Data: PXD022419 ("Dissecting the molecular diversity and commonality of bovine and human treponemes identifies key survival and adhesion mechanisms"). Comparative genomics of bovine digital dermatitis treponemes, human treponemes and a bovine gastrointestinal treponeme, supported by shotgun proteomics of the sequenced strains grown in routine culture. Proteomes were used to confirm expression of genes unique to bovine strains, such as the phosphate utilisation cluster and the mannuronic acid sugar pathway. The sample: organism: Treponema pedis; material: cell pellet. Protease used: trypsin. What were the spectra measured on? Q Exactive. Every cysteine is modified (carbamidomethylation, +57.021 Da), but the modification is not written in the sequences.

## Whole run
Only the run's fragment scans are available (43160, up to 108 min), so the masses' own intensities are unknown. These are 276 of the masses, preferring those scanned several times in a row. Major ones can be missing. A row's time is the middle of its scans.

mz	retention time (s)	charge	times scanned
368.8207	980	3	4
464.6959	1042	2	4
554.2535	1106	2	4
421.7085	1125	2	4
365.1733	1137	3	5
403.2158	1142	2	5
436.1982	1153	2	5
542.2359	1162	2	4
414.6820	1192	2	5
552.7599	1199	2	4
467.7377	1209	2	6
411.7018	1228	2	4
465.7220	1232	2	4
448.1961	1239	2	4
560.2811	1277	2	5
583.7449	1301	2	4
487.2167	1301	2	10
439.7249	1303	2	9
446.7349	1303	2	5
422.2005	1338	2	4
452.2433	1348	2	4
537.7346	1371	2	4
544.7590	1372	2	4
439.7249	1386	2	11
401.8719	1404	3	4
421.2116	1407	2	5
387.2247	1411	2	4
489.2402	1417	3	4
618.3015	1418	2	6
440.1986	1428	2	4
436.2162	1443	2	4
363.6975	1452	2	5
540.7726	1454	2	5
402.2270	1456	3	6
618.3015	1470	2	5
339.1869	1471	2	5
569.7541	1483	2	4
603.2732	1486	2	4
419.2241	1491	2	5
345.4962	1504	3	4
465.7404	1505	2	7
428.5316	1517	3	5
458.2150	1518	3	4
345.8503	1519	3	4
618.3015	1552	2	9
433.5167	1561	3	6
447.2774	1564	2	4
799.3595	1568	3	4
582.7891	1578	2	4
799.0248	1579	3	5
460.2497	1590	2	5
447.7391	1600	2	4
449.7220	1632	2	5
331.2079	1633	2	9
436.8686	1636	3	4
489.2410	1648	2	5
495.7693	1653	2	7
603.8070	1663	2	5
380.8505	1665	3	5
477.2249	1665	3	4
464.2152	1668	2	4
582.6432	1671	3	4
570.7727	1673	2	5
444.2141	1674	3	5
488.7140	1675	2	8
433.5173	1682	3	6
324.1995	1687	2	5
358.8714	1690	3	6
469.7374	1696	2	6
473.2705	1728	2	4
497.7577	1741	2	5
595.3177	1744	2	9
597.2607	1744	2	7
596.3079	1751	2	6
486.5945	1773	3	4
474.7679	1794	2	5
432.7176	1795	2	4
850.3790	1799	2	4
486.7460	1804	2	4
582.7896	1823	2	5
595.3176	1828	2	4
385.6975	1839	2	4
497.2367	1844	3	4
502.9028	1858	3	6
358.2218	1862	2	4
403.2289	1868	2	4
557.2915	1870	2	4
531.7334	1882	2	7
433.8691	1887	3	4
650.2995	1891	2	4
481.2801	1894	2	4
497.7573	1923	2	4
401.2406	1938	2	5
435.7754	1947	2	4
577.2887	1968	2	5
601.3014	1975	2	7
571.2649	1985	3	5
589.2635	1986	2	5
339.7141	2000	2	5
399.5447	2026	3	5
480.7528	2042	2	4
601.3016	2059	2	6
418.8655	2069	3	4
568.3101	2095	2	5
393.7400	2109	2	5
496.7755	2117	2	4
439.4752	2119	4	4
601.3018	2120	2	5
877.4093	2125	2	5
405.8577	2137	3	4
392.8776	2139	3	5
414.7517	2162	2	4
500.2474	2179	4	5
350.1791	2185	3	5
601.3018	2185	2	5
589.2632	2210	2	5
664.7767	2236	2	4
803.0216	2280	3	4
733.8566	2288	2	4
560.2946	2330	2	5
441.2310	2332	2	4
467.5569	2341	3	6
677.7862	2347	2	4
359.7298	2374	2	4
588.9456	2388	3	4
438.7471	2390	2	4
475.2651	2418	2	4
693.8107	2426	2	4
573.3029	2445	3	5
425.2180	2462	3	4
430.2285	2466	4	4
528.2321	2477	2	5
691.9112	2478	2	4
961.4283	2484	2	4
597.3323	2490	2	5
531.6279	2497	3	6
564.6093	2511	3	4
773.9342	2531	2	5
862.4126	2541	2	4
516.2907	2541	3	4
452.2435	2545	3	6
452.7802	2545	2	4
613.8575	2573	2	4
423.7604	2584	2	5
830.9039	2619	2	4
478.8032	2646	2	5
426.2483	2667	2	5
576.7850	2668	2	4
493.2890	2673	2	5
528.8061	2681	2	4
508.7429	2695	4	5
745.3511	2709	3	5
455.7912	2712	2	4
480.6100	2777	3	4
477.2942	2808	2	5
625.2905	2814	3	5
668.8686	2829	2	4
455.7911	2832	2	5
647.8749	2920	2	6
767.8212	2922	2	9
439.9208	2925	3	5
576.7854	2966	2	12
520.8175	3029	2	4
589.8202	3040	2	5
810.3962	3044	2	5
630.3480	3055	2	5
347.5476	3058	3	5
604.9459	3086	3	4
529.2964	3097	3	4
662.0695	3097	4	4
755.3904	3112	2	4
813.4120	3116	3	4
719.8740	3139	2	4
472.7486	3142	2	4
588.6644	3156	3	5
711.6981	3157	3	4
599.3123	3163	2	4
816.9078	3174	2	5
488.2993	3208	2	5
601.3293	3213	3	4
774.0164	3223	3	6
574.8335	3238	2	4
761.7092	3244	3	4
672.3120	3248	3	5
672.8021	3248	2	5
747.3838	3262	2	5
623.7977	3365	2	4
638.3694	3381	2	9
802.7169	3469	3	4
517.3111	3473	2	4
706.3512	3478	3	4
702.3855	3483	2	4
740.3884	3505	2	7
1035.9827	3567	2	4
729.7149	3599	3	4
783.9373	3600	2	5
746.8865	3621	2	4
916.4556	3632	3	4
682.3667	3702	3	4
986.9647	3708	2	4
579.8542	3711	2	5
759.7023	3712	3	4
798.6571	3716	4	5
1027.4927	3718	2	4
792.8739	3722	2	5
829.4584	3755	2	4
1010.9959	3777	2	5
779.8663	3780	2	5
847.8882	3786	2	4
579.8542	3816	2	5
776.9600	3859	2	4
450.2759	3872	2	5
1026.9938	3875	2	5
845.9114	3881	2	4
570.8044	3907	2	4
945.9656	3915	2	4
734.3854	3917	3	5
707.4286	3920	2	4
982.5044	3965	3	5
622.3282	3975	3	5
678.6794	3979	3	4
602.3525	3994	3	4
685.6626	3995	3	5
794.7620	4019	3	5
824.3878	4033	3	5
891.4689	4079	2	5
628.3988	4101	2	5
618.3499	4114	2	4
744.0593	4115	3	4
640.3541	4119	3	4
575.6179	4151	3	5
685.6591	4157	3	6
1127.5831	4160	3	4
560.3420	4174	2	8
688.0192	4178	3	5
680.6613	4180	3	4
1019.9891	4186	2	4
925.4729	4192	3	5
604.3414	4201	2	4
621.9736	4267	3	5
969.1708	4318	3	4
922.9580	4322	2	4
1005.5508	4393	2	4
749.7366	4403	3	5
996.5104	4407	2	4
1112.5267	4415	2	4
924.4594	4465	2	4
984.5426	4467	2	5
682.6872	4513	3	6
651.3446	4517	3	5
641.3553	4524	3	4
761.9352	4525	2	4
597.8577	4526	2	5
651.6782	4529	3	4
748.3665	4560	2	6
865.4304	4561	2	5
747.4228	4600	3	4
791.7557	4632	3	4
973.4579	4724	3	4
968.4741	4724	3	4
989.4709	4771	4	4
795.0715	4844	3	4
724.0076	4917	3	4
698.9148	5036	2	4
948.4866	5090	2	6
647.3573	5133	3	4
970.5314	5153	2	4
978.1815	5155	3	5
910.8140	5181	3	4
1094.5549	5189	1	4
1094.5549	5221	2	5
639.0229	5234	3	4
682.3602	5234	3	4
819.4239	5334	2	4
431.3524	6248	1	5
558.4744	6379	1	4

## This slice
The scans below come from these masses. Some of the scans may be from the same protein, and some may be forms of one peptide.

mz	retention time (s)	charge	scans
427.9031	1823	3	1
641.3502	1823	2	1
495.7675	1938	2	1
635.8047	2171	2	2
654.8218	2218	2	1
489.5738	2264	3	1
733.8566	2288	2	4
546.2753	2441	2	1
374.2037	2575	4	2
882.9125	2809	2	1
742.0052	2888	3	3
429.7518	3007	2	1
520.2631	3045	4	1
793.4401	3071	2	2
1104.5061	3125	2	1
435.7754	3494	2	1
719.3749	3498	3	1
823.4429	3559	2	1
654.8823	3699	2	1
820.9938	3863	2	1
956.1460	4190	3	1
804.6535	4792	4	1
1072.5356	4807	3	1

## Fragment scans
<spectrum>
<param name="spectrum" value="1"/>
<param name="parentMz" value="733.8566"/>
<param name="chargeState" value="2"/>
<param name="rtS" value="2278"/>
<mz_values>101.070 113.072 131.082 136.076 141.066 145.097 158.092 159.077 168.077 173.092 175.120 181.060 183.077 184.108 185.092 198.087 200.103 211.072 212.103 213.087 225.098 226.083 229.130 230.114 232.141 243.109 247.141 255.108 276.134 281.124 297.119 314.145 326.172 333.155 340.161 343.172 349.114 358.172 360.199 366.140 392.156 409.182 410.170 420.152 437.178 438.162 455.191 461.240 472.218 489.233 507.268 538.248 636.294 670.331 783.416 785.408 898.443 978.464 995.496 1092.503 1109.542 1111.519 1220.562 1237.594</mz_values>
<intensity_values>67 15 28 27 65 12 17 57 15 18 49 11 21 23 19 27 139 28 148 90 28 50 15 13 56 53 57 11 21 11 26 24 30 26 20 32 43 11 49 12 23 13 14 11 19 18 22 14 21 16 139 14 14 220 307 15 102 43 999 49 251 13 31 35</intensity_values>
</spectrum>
Rank 1: GTAQNPDIYFQGR 0.99
Assignments: 995.496: y(8) | 783.416: y(6) | 1109.542: y(9) | 670.331: y(5) | 212.103: b(3)-H2O | 200.103: internal AQ | 507.268: y(4) | 898.443: y(7) | 213.087: internal PD | 101.070: Q immonium | 141.066: b(2)-H2O | 159.077: b(2) | 232.141: y(2) | 243.109: internal QN | 1092.503: y(9)-NH3 | 175.120: y(1) | 360.199: y(3) | 978.464: y(8)-NH3 | 1237.594: y(10) | 343.172: y(3)-NH3 | 1220.562: y(10)-NH3 | 326.172: internal PDI | 131.082: a(2) | 136.076: Y immonium | 333.155: internal FQG | 314.145: internal AQN | 455.191: b(5)-NH3 | 276.134: internal FQ | 472.218: b(5) | 340.161: b(4)-H2O | 185.092: internal PD-CO | 173.092: internal TA | 158.092: y(1)-NH3 | 489.233: internal PDIY | 230.114: b(3) | 145.097: internal TA-CO | 358.172: b(4)

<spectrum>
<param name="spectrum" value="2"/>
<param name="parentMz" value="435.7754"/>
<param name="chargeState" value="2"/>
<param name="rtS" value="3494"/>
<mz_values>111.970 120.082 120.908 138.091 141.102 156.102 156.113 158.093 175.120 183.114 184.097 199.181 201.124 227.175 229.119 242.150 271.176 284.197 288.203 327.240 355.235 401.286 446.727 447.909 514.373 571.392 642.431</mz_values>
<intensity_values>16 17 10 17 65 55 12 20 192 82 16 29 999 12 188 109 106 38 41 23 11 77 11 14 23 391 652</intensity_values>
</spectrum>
Rank 1: DLAGLILR 0.99
Assignments: 201.124: a(2) | 642.431: y(6) | 571.392: y(5) | 175.120: y(1) | 229.119: b(2) | 242.150: internal LAG | 271.176: y(2)-NH3 | 401.286: y(3) | 288.203: y(2) | 284.197: internal GLI | 199.181: internal LI-CO | 514.373: y(4) | 158.093: y(1)-NH3 | 227.175: internal LI | 355.235: internal LAGL

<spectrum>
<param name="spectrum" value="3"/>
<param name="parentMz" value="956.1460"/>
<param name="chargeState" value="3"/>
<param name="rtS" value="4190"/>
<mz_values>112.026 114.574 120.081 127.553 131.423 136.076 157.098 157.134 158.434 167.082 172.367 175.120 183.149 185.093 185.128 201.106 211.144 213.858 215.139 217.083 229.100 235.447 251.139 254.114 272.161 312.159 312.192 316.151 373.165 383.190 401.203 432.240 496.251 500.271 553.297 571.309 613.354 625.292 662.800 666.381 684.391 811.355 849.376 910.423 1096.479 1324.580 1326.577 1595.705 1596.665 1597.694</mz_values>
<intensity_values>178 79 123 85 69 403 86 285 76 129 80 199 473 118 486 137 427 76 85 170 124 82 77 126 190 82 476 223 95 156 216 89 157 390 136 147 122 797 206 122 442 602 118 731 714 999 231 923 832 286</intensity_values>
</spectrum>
Rank 1: ALSEVIAIYPITPSSPMGEVADEYSAR 0.99
Assignments: 1324.580: y(12) | 1595.705: y(15) | 625.292: y(5) | 910.423: y(8) | 1096.479: y(10) | 811.355: y(7) | 185.128: b(2) | 312.192: internal PIT | 183.149: internal PI-CO | 684.391: b(7) | 211.144: internal PI | 136.076: Y immonium | 500.271: b(5) | 157.134: a(2) | 316.151: internal SEV | 401.203: b(4) | 662.800: y(12)²⁺ | 175.120: y(1) | 272.161: b(3) | 217.083: internal SE | 496.251: y(4) | 383.190: b(4)-H2O | 201.106: internal PM-CO | 167.082: internal PS-H2O | 229.100: internal PM | 666.381: b(7)-H2O | 613.354: b(6) | 185.093: internal PS | 157.098: internal PS-CO | 215.139: internal IT

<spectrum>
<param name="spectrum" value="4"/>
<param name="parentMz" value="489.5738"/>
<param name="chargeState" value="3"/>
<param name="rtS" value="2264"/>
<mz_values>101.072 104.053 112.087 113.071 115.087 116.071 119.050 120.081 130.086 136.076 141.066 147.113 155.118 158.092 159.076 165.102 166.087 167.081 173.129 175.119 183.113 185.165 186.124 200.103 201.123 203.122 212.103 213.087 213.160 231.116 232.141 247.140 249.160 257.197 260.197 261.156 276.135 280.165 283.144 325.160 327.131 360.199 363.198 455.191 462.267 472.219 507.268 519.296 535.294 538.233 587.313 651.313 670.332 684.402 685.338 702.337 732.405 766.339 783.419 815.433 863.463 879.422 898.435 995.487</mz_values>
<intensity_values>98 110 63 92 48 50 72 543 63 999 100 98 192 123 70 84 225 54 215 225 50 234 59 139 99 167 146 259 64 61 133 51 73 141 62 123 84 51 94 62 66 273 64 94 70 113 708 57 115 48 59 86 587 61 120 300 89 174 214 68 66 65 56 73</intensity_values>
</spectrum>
The same neutral mass as scan 1, at another charge and at about the same time. The peaks in common include that scan's y(1), y(2), y(3), y(4), y(5), y(6), y(7) and y(8).
Rank 1: GTAQNPDIYFQGR 0.99
Assignments: 136.076: Y immonium | 507.268: y(4) | 670.332: y(5) | 120.081: F immonium | 360.199: y(3) | 213.087: internal PD | 175.119: y(1) | 783.419: y(6) | 212.103: b(3)-H2O | 200.103: internal AQ | 232.141: y(2) | 158.092: y(1)-NH3 | 472.219: b(5) | 141.066: b(2)-H2O | 101.072: Q immonium | 455.191: b(5)-NH3 | 276.135: internal FQ | 995.487: y(8) | 159.076: b(2) | 327.131: internal NPD | 112.087: R-NH3 immonium | 898.435: y(7)

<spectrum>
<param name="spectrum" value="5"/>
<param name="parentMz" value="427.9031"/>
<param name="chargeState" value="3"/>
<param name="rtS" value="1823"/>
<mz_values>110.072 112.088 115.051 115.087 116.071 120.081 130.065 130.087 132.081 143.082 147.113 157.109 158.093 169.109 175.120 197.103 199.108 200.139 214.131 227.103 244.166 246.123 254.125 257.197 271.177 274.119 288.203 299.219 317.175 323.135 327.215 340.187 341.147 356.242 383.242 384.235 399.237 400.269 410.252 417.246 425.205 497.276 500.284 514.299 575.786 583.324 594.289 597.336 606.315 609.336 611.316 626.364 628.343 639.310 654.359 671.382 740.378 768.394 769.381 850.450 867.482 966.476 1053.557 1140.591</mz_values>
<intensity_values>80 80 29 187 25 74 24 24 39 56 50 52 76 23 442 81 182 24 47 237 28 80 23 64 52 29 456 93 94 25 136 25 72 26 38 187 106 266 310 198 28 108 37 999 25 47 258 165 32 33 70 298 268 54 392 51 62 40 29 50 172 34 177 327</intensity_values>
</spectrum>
Rank 1: RGLTPENPELR 0.99
Assignments: 514.299: y(4) | 288.203: y(2) | 175.120: y(1) | 654.359: b(6) | 410.252: b(4)-H2O | 626.364: a(6) | 628.343: y(5) | 227.103: internal PE | 417.246: y(3) | 199.108: internal TP | 327.215: b(3) | 497.276: y(4)-NH3 | 399.237: y(3)-H2O | 299.219: a(3) | 197.103: b(2)-NH3 | 112.088: R-NH3 immonium | 158.093: y(1)-NH3 | 341.147: internal PEN | 611.316: y(5)-NH3 | 271.177: y(2)-NH3 | 157.109: y(1)-H2O | 214.131: b(2) | 340.187: internal PEL | 323.135: internal PEN-H2O
Probably co-isolated: AASWNRPPIDR, charge 3, m/z 428.23; its peaks: 143.082: b(2) | 500.284: y(4) | 597.336: y(5) | 867.482: y(7) | 1053.557: y(8) | 1140.591: y(9)

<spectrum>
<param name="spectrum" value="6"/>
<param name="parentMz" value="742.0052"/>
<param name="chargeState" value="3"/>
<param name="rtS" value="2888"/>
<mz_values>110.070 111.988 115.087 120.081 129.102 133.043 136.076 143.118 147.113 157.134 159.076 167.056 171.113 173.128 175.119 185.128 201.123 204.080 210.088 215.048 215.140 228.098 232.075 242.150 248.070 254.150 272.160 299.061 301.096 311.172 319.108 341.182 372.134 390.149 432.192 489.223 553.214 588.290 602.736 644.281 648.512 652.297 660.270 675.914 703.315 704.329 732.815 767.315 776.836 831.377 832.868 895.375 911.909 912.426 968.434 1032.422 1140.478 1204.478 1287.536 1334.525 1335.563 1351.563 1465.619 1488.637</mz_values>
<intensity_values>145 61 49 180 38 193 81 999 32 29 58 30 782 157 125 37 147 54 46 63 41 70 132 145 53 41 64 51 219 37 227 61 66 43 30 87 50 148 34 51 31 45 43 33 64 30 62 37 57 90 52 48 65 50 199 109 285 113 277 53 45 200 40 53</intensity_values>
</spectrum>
Rank 1: AVACSALSIFGDHQDVM(+15.99)ACR 0.99
Assignments: 143.118: a(2) | 171.113: b(2) | 1140.478: y(10)-CH4SO | 319.108: internal ACS | 301.096: internal ACS-H2O | 1351.563: y(11) | 968.434: y(8)-CH4SO | 133.043: C(cam) immonium | 120.081: F immonium | 173.128: internal LS-CO | 588.290: y(5)-CH4SO | 201.123: internal LS | 110.070: H immonium | 242.150: b(3) | 232.075: internal AC | 175.119: y(1) | 1204.478: y(10) | 1032.422: y(8) | 831.377: y(7)-CH4SO | 489.223: y(4)-CH4SO | 911.909: y(16)²⁺ | 703.315: y(6)-CH4SO | 272.160: internal SAL | 732.815: y(12)²⁺ | 159.076: internal SA | 204.080: internal AC-CO | 248.070: internal CS | 1334.525: y(11)-NH3 | 832.868: y(14)²⁺ | 553.214: y(4) | 895.375: y(7) | 652.297: y(5) | 254.150: internal SAL-H2O | 185.128: internal AL | 767.315: y(6) | 602.736: y(10)²⁺ | 432.192: internal CSAL | 157.134: internal AL-CO

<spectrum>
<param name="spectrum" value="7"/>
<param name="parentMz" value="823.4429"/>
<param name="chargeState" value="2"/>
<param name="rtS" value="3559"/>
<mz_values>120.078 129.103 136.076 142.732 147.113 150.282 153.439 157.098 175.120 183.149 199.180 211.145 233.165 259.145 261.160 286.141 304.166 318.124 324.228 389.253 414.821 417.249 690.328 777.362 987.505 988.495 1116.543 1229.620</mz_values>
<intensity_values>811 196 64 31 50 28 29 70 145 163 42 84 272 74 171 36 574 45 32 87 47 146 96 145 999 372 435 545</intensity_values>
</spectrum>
Rank 1: GVFIIEPISGNLACR 0.99
Assignments: 987.505: y(9) | 304.166: b(3) | 1229.620: y(11) | 1116.543: y(10) | 233.165: internal FI-CO | 129.103: a(2) | 261.160: internal FI | 183.149: internal PI-CO | 417.249: b(4) | 175.120: y(1) | 777.362: y(7) | 690.328: y(6) | 389.253: a(4) | 211.145: internal PI | 157.098: b(2) | 318.124: y(2)-NH3

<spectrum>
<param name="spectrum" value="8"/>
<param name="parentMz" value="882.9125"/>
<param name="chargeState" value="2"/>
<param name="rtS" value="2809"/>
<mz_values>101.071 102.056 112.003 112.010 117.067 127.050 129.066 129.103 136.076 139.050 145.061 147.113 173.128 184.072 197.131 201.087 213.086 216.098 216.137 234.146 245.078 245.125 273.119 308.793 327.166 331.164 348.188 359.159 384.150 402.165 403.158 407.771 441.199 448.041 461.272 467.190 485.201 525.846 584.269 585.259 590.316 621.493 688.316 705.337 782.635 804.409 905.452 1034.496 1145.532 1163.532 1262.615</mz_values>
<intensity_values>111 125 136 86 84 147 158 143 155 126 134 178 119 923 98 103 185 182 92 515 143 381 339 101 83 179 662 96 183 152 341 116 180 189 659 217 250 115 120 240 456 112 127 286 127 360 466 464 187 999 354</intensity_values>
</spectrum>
Rank 1: GSGAETVEETVDELNSK 0.99
Assignments: 1163.532: y(10) | 184.072: b(3)-H2O | 348.188: y(3) | 461.272: y(4) | 234.146: y(2) | 905.452: y(8) | 1034.496: y(9) | 590.316: y(5) | 245.125: a(4) | 804.409: y(7) | 1262.615: y(11) | 273.119: b(4) | 705.337: y(6) | 485.201: b(6)-H2O | 1145.532: y(10)-H2O | 384.150: b(5)-H2O | 216.098: internal SGA | 331.164: y(3)-NH3 | 147.113: y(1) | 129.066: internal GA | 402.165: b(5) | 127.050: b(2)-H2O | 129.103: y(1)-H2O | 245.078: internal DE | 145.061: b(2) | 688.316: y(6)-NH3 | 102.056: E immonium | 584.269: b(7)-H2O | 101.071: internal GA-CO | 201.087: internal AE | 359.159: internal GAET | 216.137: y(2)-H2O | 117.067: a(2)

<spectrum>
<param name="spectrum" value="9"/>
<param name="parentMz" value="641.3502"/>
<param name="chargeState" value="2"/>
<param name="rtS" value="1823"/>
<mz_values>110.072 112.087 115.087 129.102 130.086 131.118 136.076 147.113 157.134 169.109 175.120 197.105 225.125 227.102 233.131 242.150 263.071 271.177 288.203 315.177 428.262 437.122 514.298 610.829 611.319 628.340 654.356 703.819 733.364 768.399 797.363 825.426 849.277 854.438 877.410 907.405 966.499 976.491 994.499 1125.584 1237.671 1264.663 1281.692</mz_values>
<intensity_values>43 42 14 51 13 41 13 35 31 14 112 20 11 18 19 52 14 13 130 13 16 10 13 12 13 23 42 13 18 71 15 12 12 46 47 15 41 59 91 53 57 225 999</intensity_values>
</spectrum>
Same neutral mass as scan 5, at another charge and at about the same time. Shared peaks include that scan's b(6), y(1), y(2), y(4) and y(5).
Rank 1: RGLTPENPELR 0.99
Assignments: 1281.692: parent | 288.203: y(2) | 175.120: y(1) | 994.499: b(9) | 768.399: b(7) | 976.491: b(9)-H2O | 1125.584: y(10) | 854.438: y(7) | 654.356: b(6) | 112.087: R-NH3 immonium | 966.499: a(9) | 628.340: y(5) | 197.105: b(2)-NH3 | 428.262: b(4) | 271.177: y(2)-NH3 | 611.319: y(5)-NH3 | 514.298: y(4)

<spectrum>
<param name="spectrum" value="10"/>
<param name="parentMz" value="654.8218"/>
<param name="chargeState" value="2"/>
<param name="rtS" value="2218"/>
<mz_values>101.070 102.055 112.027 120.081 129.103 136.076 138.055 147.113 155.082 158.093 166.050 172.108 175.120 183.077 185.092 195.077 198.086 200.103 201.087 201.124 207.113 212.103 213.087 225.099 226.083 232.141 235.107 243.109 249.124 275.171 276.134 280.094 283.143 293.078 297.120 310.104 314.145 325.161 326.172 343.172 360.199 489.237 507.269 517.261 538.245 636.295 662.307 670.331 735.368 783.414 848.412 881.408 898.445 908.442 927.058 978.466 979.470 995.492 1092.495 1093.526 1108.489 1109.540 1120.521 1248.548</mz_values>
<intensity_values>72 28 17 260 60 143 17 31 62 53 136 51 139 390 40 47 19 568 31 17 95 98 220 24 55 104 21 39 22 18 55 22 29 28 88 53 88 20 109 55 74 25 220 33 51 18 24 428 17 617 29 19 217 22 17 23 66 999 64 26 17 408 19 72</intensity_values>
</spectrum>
Compared with scan 1, the neutral mass is about 158.07 Da lighter. Shared peaks include scan 1's y(2), y(3), y(4), y(5), y(6), y(7), y(8) and y(9). Moved by the same mass: that scan's b(4) to 200.103 (b(2) here), b(5) to 314.145 (b(3) here).
Rank 1: AQNPDIYFQGR 0.99
Assignments: 995.492: y(8) | 783.414: y(6) | 200.103: b(2) | 670.331: y(5) | 1109.540: y(9) | 183.077: b(2)-NH3 | 120.081: F immonium | 213.087: internal PD | 507.269: y(4) | 898.445: y(7) | 136.076: Y immonium | 175.120: y(1) | 326.172: internal PDI | 232.141: y(2) | 212.103: internal NP | 297.120: b(3)-NH3 | 314.145: b(3) | 360.199: y(3) | 101.070: Q immonium | 343.172: y(3)-NH3 | 276.134: internal FQ | 158.093: y(1)-NH3 | 172.108: a(2) | 185.092: internal PD-CO | 243.109: internal QN | 489.237: internal PDIY | 978.466: y(8)-NH3 | 881.408: y(7)-NH3

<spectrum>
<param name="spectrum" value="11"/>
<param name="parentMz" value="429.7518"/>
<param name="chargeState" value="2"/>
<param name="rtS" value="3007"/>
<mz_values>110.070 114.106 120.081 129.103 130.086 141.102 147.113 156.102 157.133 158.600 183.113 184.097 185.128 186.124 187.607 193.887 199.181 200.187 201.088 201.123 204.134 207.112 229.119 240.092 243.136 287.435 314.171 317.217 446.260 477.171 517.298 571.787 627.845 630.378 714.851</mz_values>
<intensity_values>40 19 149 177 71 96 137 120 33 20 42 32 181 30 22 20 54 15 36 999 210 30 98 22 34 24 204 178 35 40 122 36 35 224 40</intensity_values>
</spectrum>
Rank 1: DILAELGK 0.99
Assignments: 201.123: a(2) | 630.378: y(6) | 204.134: y(2) | 314.171: internal LAE | 185.128: internal LA | 317.217: y(3) | 129.103: y(1)-H2O | 147.113: y(1) | 517.298: y(5) | 229.119: b(2) | 130.086: y(1)-NH3 | 201.088: internal AE | 446.260: y(4) | 243.136: internal EL | 157.133: internal LA-CO | 186.124: y(2)-H2O

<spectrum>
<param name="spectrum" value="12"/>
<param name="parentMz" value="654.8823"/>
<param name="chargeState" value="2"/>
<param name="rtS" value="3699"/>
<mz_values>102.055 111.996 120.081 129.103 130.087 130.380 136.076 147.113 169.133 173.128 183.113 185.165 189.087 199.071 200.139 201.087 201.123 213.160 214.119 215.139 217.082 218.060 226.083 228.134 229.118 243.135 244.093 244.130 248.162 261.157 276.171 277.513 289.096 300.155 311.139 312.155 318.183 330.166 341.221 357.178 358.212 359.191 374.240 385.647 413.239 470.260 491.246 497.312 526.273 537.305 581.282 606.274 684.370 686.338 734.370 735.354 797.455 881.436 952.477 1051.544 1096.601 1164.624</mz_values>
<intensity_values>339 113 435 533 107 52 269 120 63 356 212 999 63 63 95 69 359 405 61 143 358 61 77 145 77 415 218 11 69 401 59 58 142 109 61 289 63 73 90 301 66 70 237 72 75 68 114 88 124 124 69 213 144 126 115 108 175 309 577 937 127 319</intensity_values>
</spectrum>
Rank 1: IVEAVLFYLNK 0.99
Assignments: 185.165: a(2) | 129.103: y(1)-H2O | 120.081: F immonium | 213.160: b(2) | 261.157: y(2) | 102.055: E immonium | 136.076: Y immonium | 374.240: y(3) | 797.455: y(6) | 684.370: y(5) | 1096.601: y(9) | 537.305: y(4) | 147.113: y(1) | 300.155: internal VEA | 130.087: y(1)-NH3 | 413.239: b(4) | 244.130: y(2)-NH3
Probably co-isolated: ISELENLIVAFKDDQTK, charge 3, m/z 655.02; its peaks: 201.123: b(2) | 248.162: y(2) | 330.166: b(3) | 491.246: y(4) | 606.274: y(5) | 686.338: b(6) | 734.370: y(6) | 881.436: y(7) | 952.477: y(8) | 1051.544: y(9) | 1164.624: y(10)

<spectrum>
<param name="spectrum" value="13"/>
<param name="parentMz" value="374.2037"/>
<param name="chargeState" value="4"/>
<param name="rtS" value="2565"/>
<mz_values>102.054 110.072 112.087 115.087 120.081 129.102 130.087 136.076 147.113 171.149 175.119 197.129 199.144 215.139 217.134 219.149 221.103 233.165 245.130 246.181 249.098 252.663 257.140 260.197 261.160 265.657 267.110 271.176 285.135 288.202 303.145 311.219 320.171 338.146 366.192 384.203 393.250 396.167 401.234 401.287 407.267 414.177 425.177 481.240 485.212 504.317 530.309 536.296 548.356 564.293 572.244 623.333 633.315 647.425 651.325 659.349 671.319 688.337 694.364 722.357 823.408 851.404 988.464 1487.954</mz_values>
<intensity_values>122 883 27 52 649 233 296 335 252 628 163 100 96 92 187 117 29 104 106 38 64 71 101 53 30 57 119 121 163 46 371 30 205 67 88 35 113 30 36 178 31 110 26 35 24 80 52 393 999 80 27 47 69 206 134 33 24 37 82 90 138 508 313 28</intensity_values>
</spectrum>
Rank 1: LYRPFSAEHFVK 0.99
Assignments: 110.072: H immonium | 120.081: F immonium | 136.076: Y immonium | 130.087: y(1)-NH3 | 147.113: y(1) | 129.102: y(1)-H2O | 217.134: b(3)²⁺ | 102.054: E immonium | 393.250: y(3) | 414.177: internal EHF | 197.129: y(3)²⁺ | 564.293: internal YRPF | 338.146: internal AEH | 265.657: b(4)²⁺ | 530.309: b(4) | 246.181: y(2) | 384.203: internal HFV | 659.349: y(5) | 396.167: internal EHF-H2O | 112.087: R-NH3 immonium | 425.177: internal SAEH | 485.212: internal AEHF

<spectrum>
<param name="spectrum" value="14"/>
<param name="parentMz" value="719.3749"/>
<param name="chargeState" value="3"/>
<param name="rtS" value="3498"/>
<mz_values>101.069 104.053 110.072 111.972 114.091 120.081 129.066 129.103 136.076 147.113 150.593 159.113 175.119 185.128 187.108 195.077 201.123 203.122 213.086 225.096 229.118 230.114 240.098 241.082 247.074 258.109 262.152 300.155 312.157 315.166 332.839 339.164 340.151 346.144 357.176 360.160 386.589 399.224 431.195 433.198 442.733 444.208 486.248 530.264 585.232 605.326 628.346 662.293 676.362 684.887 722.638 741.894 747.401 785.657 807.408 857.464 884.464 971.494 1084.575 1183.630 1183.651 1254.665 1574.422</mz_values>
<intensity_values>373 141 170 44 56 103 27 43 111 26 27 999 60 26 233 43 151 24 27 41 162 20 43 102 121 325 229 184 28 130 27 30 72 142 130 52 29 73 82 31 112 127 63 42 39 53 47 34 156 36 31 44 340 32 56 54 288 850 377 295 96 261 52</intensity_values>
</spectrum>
Rank 1: SVQEVMDLAVISHAATLESR 0.99
Assignments: 159.113: a(2) | 971.494: y(9) | 1084.575: y(10) | 101.069: Q immonium | 747.401: y(7) | 258.109: internal QE | 884.464: y(8) | 1254.665: y(12) | 187.108: b(2) | 262.152: y(2) | 300.155: internal DLA | 110.072: H immonium | 229.118: internal EV | 676.362: y(6) | 201.123: internal IS | 346.144: internal VMD | 104.053: M immonium | 357.176: internal VQE | 315.166: b(3) | 444.208: b(4) | 247.074: internal MD | 442.733: y(8)²⁺ | 1183.651: y(11) | 431.195: internal MDLA | 399.224: internal DLAV | 486.248: y(9)²⁺ | 175.119: y(1) | 807.408: y(15)²⁺ | 605.326: y(5) | 360.160: internal EVM | 741.894: y(14)²⁺ | 240.098: internal QE-H2O | 225.096: internal SH | 339.164: internal VQE-H2O | 185.128: internal LA | 230.114: internal QE-CO

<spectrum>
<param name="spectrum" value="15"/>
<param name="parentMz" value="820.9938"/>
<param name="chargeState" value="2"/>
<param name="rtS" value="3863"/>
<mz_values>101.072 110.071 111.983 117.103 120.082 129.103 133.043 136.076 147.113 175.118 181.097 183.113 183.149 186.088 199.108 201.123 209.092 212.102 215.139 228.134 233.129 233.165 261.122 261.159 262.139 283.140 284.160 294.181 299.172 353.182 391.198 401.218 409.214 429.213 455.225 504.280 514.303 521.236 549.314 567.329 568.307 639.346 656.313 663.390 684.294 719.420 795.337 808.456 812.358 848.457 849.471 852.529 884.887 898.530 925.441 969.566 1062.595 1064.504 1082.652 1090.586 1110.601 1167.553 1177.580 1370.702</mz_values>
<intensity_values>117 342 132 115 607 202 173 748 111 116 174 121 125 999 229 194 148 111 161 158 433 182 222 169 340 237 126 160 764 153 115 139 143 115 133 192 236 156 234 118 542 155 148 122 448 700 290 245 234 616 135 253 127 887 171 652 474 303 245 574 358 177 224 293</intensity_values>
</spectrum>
Rank 1: ANLFLIAPATANIIAK 0.80; or none of these 0.20
Assignments: 186.088: b(2) | 898.530: y(9) | 299.172: b(3) | 969.566: y(10) | 120.082: F immonium | 568.307: internal PATANI | 1082.652: y(11) | 129.103: y(1)-H2O | 201.123: y(2)-NH3 | 455.225: internal PATAN | 663.390: y(13)-NH3²⁺ | 429.213: b(4)-NH3 | 147.113: y(1)
Probably co-isolated: VQDVRPIPNAPYYVEGIFNLR, charge 3, m/z 820.77; its peaks: 175.118: y(1) | 228.134: b(2) | 549.314: y(4) | 719.420: y(6) | 848.457: y(7) | 1370.702: y(11)

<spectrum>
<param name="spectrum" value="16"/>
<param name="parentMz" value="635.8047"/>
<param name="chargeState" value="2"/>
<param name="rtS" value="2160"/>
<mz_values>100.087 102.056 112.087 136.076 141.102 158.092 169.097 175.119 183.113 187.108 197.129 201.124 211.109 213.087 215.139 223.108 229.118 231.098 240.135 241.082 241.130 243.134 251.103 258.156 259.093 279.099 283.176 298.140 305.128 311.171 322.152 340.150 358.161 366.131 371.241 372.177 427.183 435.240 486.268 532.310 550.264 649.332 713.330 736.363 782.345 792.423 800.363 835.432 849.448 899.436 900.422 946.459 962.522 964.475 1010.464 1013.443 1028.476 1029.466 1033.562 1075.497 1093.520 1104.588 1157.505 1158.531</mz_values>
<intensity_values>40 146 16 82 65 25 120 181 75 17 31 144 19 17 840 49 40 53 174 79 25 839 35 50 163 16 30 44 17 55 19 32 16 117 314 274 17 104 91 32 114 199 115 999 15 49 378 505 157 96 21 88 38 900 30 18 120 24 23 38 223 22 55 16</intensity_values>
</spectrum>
Rank 1: IEEVSYDIM(+15.99)R 0.99
Assignments: 736.363: y(6)-CH4SO | 964.475: y(8)-CH4SO | 215.139: a(2) | 243.134: b(2) | 835.432: y(7)-CH4SO | 800.363: y(6) | 371.241: y(3)-CH4SO | 372.177: b(3) | 1093.520: y(9)-CH4SO | 649.332: y(5)-CH4SO | 175.119: y(1) | 102.056: E immonium | 1028.476: y(8) | 366.131: internal SYD | 713.330: y(5) | 550.264: y(4) | 435.240: y(3) | 899.436: y(7) | 486.268: y(4)-CH4SO | 136.076: Y immonium | 1157.505: y(9) | 258.156: y(2)-CH4SO | 340.150: internal EEV-H2O | 1010.464: y(8)-H2O | 158.092: y(1)-NH3 | 322.152: y(2) | 305.128: y(2)-NH3 | 358.161: internal EEV | 112.087: R-NH3 immonium | 782.345: y(6)-H2O

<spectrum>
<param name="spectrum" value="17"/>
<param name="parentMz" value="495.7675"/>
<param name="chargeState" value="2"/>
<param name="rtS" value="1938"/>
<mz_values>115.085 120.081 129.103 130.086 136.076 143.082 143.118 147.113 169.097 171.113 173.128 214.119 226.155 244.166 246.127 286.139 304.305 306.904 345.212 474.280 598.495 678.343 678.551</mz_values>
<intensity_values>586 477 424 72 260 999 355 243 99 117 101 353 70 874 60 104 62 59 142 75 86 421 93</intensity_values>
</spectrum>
Rank 1: AAAVADFTPK 0.99
Assignments: 143.082: b(2) | 244.166: y(2) | 115.085: a(2) | 120.081: F immonium | 129.103: y(1)-H2O | 678.343: y(6) | 143.118: internal AV-CO | 214.119: b(3) | 147.113: y(1) | 345.212: y(3) | 171.113: internal AV | 286.139: internal VAD | 130.086: y(1)-NH3 | 226.155: y(2)-H2O

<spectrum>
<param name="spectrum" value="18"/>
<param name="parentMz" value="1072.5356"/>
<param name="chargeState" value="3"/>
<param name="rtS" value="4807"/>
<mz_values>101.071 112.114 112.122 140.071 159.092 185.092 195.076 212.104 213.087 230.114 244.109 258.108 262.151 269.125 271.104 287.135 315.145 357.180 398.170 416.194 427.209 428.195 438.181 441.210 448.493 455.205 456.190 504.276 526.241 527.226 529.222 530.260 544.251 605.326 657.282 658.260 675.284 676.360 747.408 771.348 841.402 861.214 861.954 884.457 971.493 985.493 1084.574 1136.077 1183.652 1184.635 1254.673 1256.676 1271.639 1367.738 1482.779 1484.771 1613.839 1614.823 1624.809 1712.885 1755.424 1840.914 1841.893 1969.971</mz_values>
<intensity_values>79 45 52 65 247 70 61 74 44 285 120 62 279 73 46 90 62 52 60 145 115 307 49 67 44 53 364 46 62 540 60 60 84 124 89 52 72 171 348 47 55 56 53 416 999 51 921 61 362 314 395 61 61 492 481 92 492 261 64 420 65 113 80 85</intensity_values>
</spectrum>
Against scan 14, the neutral mass is about 1059.48 Da heavier. Recurring here: scan 14's y(5), y(6), y(7), y(8), y(9), y(10), y(11) and y(12).
Rank 1: QTGWAMLASNSVQEVMDLAVISHAATLESR 0.99
Assignments: 971.493: y(9) | 1084.574: y(10) | 527.226: b(5)-NH3 | 1613.839: y(15) | 1367.738: y(13) | 1482.779: y(14) | 1712.885: y(16) | 884.457: y(8) | 1254.673: y(12) | 456.190: b(4)-NH3 | 1183.652: y(11) | 747.408: y(7) | 230.114: b(2) | 262.151: y(2) | 159.092: W immonium | 676.360: y(6) | 416.194: internal TGWA | 605.326: y(5) | 244.109: internal GW | 287.135: b(3) | 657.282: b(6)-H2O | 1969.971: y(18) | 544.251: b(5) | 101.071: a(1) | 212.104: b(2)-H2O | 269.125: b(3)-H2O | 675.284: b(6) | 258.108: internal QE | 526.241: b(5)-H2O | 315.145: internal GWA | 841.402: b(8)-H2O | 455.205: b(4)-H2O | 658.260: b(6)-NH3 | 985.493: y(18)²⁺ | 771.348: b(7)-NH3 | 504.276: y(4) | 213.087: b(2)-NH3

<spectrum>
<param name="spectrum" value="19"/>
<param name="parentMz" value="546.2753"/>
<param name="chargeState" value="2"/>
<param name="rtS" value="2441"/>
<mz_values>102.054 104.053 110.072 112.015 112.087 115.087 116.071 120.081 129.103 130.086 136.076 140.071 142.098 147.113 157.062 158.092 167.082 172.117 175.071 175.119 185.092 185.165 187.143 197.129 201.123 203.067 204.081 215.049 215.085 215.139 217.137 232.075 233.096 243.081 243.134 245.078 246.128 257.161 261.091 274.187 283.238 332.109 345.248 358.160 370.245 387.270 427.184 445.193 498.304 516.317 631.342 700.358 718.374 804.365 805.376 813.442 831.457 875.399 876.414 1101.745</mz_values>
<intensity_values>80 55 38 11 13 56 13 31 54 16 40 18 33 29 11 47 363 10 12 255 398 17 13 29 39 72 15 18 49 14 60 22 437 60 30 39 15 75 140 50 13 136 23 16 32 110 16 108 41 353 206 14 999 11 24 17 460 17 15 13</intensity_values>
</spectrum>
Rank 1: EMISDELVR 0.99
Assignments: 718.374: y(6) | 831.457: y(7) | 233.096: a(2) | 516.317: y(4) | 175.119: y(1) | 631.342: y(5) | 261.091: b(2) | 332.109: internal SDE | 387.270: y(3) | 445.193: internal ISDE | 102.054: a(1) | 257.161: y(2)-NH3 | 203.067: internal SD | 243.081: b(2)-H2O | 104.053: M immonium | 274.187: y(2) | 158.092: y(1)-NH3 | 498.304: y(4)-H2O | 245.078: internal DE | 201.123: internal IS | 370.245: y(3)-NH3 | 243.134: internal EL | 813.442: y(7)-H2O | 358.160: internal DEL | 700.358: y(6)-H2O | 215.139: internal EL-CO | 112.087: R-NH3 immonium | 175.071: internal SD-CO

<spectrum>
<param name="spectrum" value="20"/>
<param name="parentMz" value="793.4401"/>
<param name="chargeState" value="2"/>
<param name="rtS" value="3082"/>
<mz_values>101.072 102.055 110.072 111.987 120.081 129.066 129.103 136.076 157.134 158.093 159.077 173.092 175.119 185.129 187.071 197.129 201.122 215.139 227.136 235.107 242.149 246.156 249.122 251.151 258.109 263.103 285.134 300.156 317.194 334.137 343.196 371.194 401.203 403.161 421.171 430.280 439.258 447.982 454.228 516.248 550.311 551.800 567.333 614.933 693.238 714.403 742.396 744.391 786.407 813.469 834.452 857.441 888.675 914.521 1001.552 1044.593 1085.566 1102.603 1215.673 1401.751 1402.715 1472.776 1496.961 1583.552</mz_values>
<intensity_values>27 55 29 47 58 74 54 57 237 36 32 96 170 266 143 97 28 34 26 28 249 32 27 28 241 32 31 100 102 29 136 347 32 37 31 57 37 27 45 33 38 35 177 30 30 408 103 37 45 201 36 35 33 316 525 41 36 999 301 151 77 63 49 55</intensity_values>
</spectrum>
Rank 1: IAGELTSTVFHIAAR 0.99
Assignments: 1102.603: y(10) | 1001.552: y(9) | 714.403: y(6) | 371.194: b(4) | 914.521: y(8) | 1215.673: y(11) | 185.129: b(2) | 242.149: b(3) | 258.109: internal AGE | 157.134: a(2) | 813.469: y(7) | 567.333: y(5) | 175.119: y(1) | 1401.751: y(13) | 187.071: internal GE | 343.196: a(4) | 317.194: y(3) | 300.156: internal GEL | 197.129: internal LT-H2O | 129.066: internal AG | 1472.776: y(14) | 120.081: F immonium | 430.280: y(4) | 102.055: E immonium | 550.311: y(5)-NH3 | 1085.566: y(10)-NH3 | 158.093: y(1)-NH3 | 551.800: y(10)²⁺ | 215.139: internal LT | 246.156: y(2) | 159.077: internal GE-CO | 401.203: internal GELT | 285.134: internal FH | 110.072: H immonium | 201.122: internal TV | 251.151: internal HI | 101.072: internal AG-CO

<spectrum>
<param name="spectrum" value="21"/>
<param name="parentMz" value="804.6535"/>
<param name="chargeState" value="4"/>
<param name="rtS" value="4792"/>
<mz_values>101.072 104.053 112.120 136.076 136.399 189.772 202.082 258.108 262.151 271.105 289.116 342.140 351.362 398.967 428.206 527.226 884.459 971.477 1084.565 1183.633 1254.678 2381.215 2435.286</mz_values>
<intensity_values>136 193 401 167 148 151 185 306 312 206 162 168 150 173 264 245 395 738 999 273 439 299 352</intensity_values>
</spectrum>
Same neutral mass as scan 18, at another charge and at about the same time. Shared peaks include scan 18's y(2), y(8), y(9), y(10), y(11) and y(12).
Rank 1: QTGWAMLASNSVQEVMDLAVISHAATLESR 0.60; or none of these 0.40
Assignments: 1084.565: y(10) | 971.477: y(9) | 1254.678: y(12) | 884.459: y(8) | 262.151: y(2) | 258.108: internal QE | 1183.633: y(11) | 527.226: b(5)-NH3 | 104.053: M immonium | 202.082: internal SN | 101.072: a(1)

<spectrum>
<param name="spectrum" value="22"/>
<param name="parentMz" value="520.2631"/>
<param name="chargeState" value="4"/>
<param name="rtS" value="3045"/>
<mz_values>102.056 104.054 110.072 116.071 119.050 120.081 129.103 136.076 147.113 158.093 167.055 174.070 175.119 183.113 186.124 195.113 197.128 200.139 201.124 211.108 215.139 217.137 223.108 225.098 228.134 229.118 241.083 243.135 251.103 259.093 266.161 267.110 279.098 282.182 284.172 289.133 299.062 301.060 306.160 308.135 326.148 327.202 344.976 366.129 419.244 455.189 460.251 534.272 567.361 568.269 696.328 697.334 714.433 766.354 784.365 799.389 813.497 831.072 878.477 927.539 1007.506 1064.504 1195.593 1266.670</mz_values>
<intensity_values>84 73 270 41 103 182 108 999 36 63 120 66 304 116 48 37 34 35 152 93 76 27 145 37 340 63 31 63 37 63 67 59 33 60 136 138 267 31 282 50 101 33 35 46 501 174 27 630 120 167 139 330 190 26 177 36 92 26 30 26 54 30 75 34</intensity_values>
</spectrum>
Rank 1: TSHEIQKIEEVSYDIMR 0.99
Assignments: 136.076: Y immonium | 534.272: y(4) | 419.244: y(3) | 697.334: y(5) | 175.119: y(1) | 306.160: y(2) | 110.072: H immonium | 784.365: y(6) | 455.189: b(4) | 568.269: b(5) | 201.124: internal EV-CO | 223.108: internal SY-CO | 696.328: b(6) | 289.133: y(2)-NH3 | 326.148: b(3) | 211.108: internal EV-H2O | 102.056: E immonium | 215.139: internal EI-CO | 1195.593: b(10) | 104.054: M immonium | 259.093: internal EE | 243.135: internal EI | 158.093: y(1)-NH3 | 229.118: internal EV | 267.110: internal HE | 308.135: b(3)-H2O | 366.129: internal SYD | 225.098: internal SH | 251.103: internal SY | 279.098: internal YD | 241.083: internal EE-H2O | 460.251: b(8)-H2O²⁺ | 766.354: y(6)-H2O

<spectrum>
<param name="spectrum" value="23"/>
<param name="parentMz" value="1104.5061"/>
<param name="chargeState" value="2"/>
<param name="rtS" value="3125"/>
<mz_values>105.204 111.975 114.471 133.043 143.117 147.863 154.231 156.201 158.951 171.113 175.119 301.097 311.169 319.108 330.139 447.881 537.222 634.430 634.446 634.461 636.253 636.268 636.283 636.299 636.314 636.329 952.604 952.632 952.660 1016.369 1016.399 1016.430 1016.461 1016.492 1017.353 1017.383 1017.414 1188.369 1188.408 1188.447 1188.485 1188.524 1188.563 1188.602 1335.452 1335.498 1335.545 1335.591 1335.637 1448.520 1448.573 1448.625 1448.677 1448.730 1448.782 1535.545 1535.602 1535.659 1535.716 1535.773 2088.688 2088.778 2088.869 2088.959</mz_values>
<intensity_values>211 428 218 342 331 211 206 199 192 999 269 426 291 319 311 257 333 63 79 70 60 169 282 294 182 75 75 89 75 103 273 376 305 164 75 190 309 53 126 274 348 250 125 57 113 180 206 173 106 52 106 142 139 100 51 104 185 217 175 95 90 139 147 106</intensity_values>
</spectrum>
Relative to scan 6, the neutral mass is about 16.00 Da lighter. The peaks in common include scan 6's b(2) and y(1). Moved by the same mass: that scan's y(4) to 537.222, y(5) to 636.299, y(8) to 1016.430, y(10) to 1188.485, y(11) to 1335.545.
Rank 1: AVACSALSIFGDHQDVMACR 0.90
Assignments: 171.113: b(2) | 1016.430: y(8) | 1188.485: y(10) | 133.043: C(cam) immonium | 537.222: y(4) | 143.117: a(2) | 636.299: y(5) | 175.119: y(1) | 1535.659: y(13) | 1335.545: y(11) | 1448.625: y(12)

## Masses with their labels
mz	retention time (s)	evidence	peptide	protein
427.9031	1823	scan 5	RGLTPENPELR	Pyruvate ferredoxin/flavodoxin oxidoreductase (S6A867)
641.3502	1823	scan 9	RGLTPENPELR	Pyruvate ferredoxin/flavodoxin oxidoreductase (S6A867)
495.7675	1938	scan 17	AAAVADFTPK	dfp
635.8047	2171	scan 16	IEEVSYDIM(+15.99)R	Pyruvate ferredoxin/flavodoxin oxidoreductase (S6A867)
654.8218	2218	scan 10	AQNPDIYFQGR	Pyruvate ferredoxin/flavodoxin oxidoreductase (S6A867)
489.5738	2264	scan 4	GTAQNPDIYFQGR	Pyruvate ferredoxin/flavodoxin oxidoreductase (S6A867)
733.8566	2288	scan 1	GTAQNPDIYFQGR	Pyruvate ferredoxin/flavodoxin oxidoreductase (S6A867)
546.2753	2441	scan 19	EMISDELVR	Pyruvate ferredoxin/flavodoxin oxidoreductase (S6A867)
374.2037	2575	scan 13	LYRPFSAEHFVK	Pyruvate ferredoxin/flavodoxin oxidoreductase (S6A867)
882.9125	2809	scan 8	GSGAETVEETVDELNSK	Pyruvate ferredoxin/flavodoxin oxidoreductase (S6A867)
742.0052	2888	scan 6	AVACSALSIFGDHQDVM(+15.99)ACR	Pyruvate ferredoxin/flavodoxin oxidoreductase (S6A867)
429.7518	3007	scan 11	DILAELGK	dfp
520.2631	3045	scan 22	TSHEIQKIEEVSYDIMR	Pyruvate ferredoxin/flavodoxin oxidoreductase (S6A867)
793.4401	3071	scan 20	IAGELTSTVFHIAAR	Pyruvate ferredoxin/flavodoxin oxidoreductase (S6A867)
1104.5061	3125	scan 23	AVACSALSIFGDHQDVMACR	Pyruvate ferredoxin/flavodoxin oxidoreductase (S6A867)
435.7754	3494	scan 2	DLAGLILR	dfp
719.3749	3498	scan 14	SVQEVMDLAVISHAATLESR	Pyruvate ferredoxin/flavodoxin oxidoreductase (S6A867)
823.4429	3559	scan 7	GVFIIEPISGNLACR	dfp
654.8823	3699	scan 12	IVEAVLFYLNK	dfp
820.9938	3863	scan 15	ANLFLIAPATANIIAK (uncertain)	dfp, if the peptide is right
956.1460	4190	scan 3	ALSEVIAIYPITPSSPMGEVADEYSAR	Pyruvate ferredoxin/flavodoxin oxidoreductase (S6A867)
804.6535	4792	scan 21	QTGWAMLASNSVQEVMDLAVISHAATLESR (uncertain)	Pyruvate ferredoxin/flavodoxin oxidoreductase (S6A867), if the peptide is right
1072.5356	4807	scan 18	QTGWAMLASNSVQEVMDLAVISHAATLESR	Pyruvate ferredoxin/flavodoxin oxidoreductase (S6A867)

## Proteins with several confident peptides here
- Scans 1, 3, 4, 5, 6, 8, 9, 10, 13, 14, 16, 18, 19, 20, 22 and 23: 13 peptides of Pyruvate ferredoxin/flavodoxin oxidoreductase (TPE_0803, S6A867, Treponema pedis). These scans cover residues 14-40, 94-158, 170-195, 200-223, 271-287 and 298-309 of its 1178 residues. Scan 21 may belong here too.
- Scans 2, 7, 11, 12 and 17: 5 peptides of Coenzyme A biosynthesis bifunctional protein CoaBC (dfp, S5ZQL9, Treponema pedis). These scans cover residues 141-155, 168-178, 271-280, 303-310 and 381-388 of its 396 residues. Scan 15 may belong here too.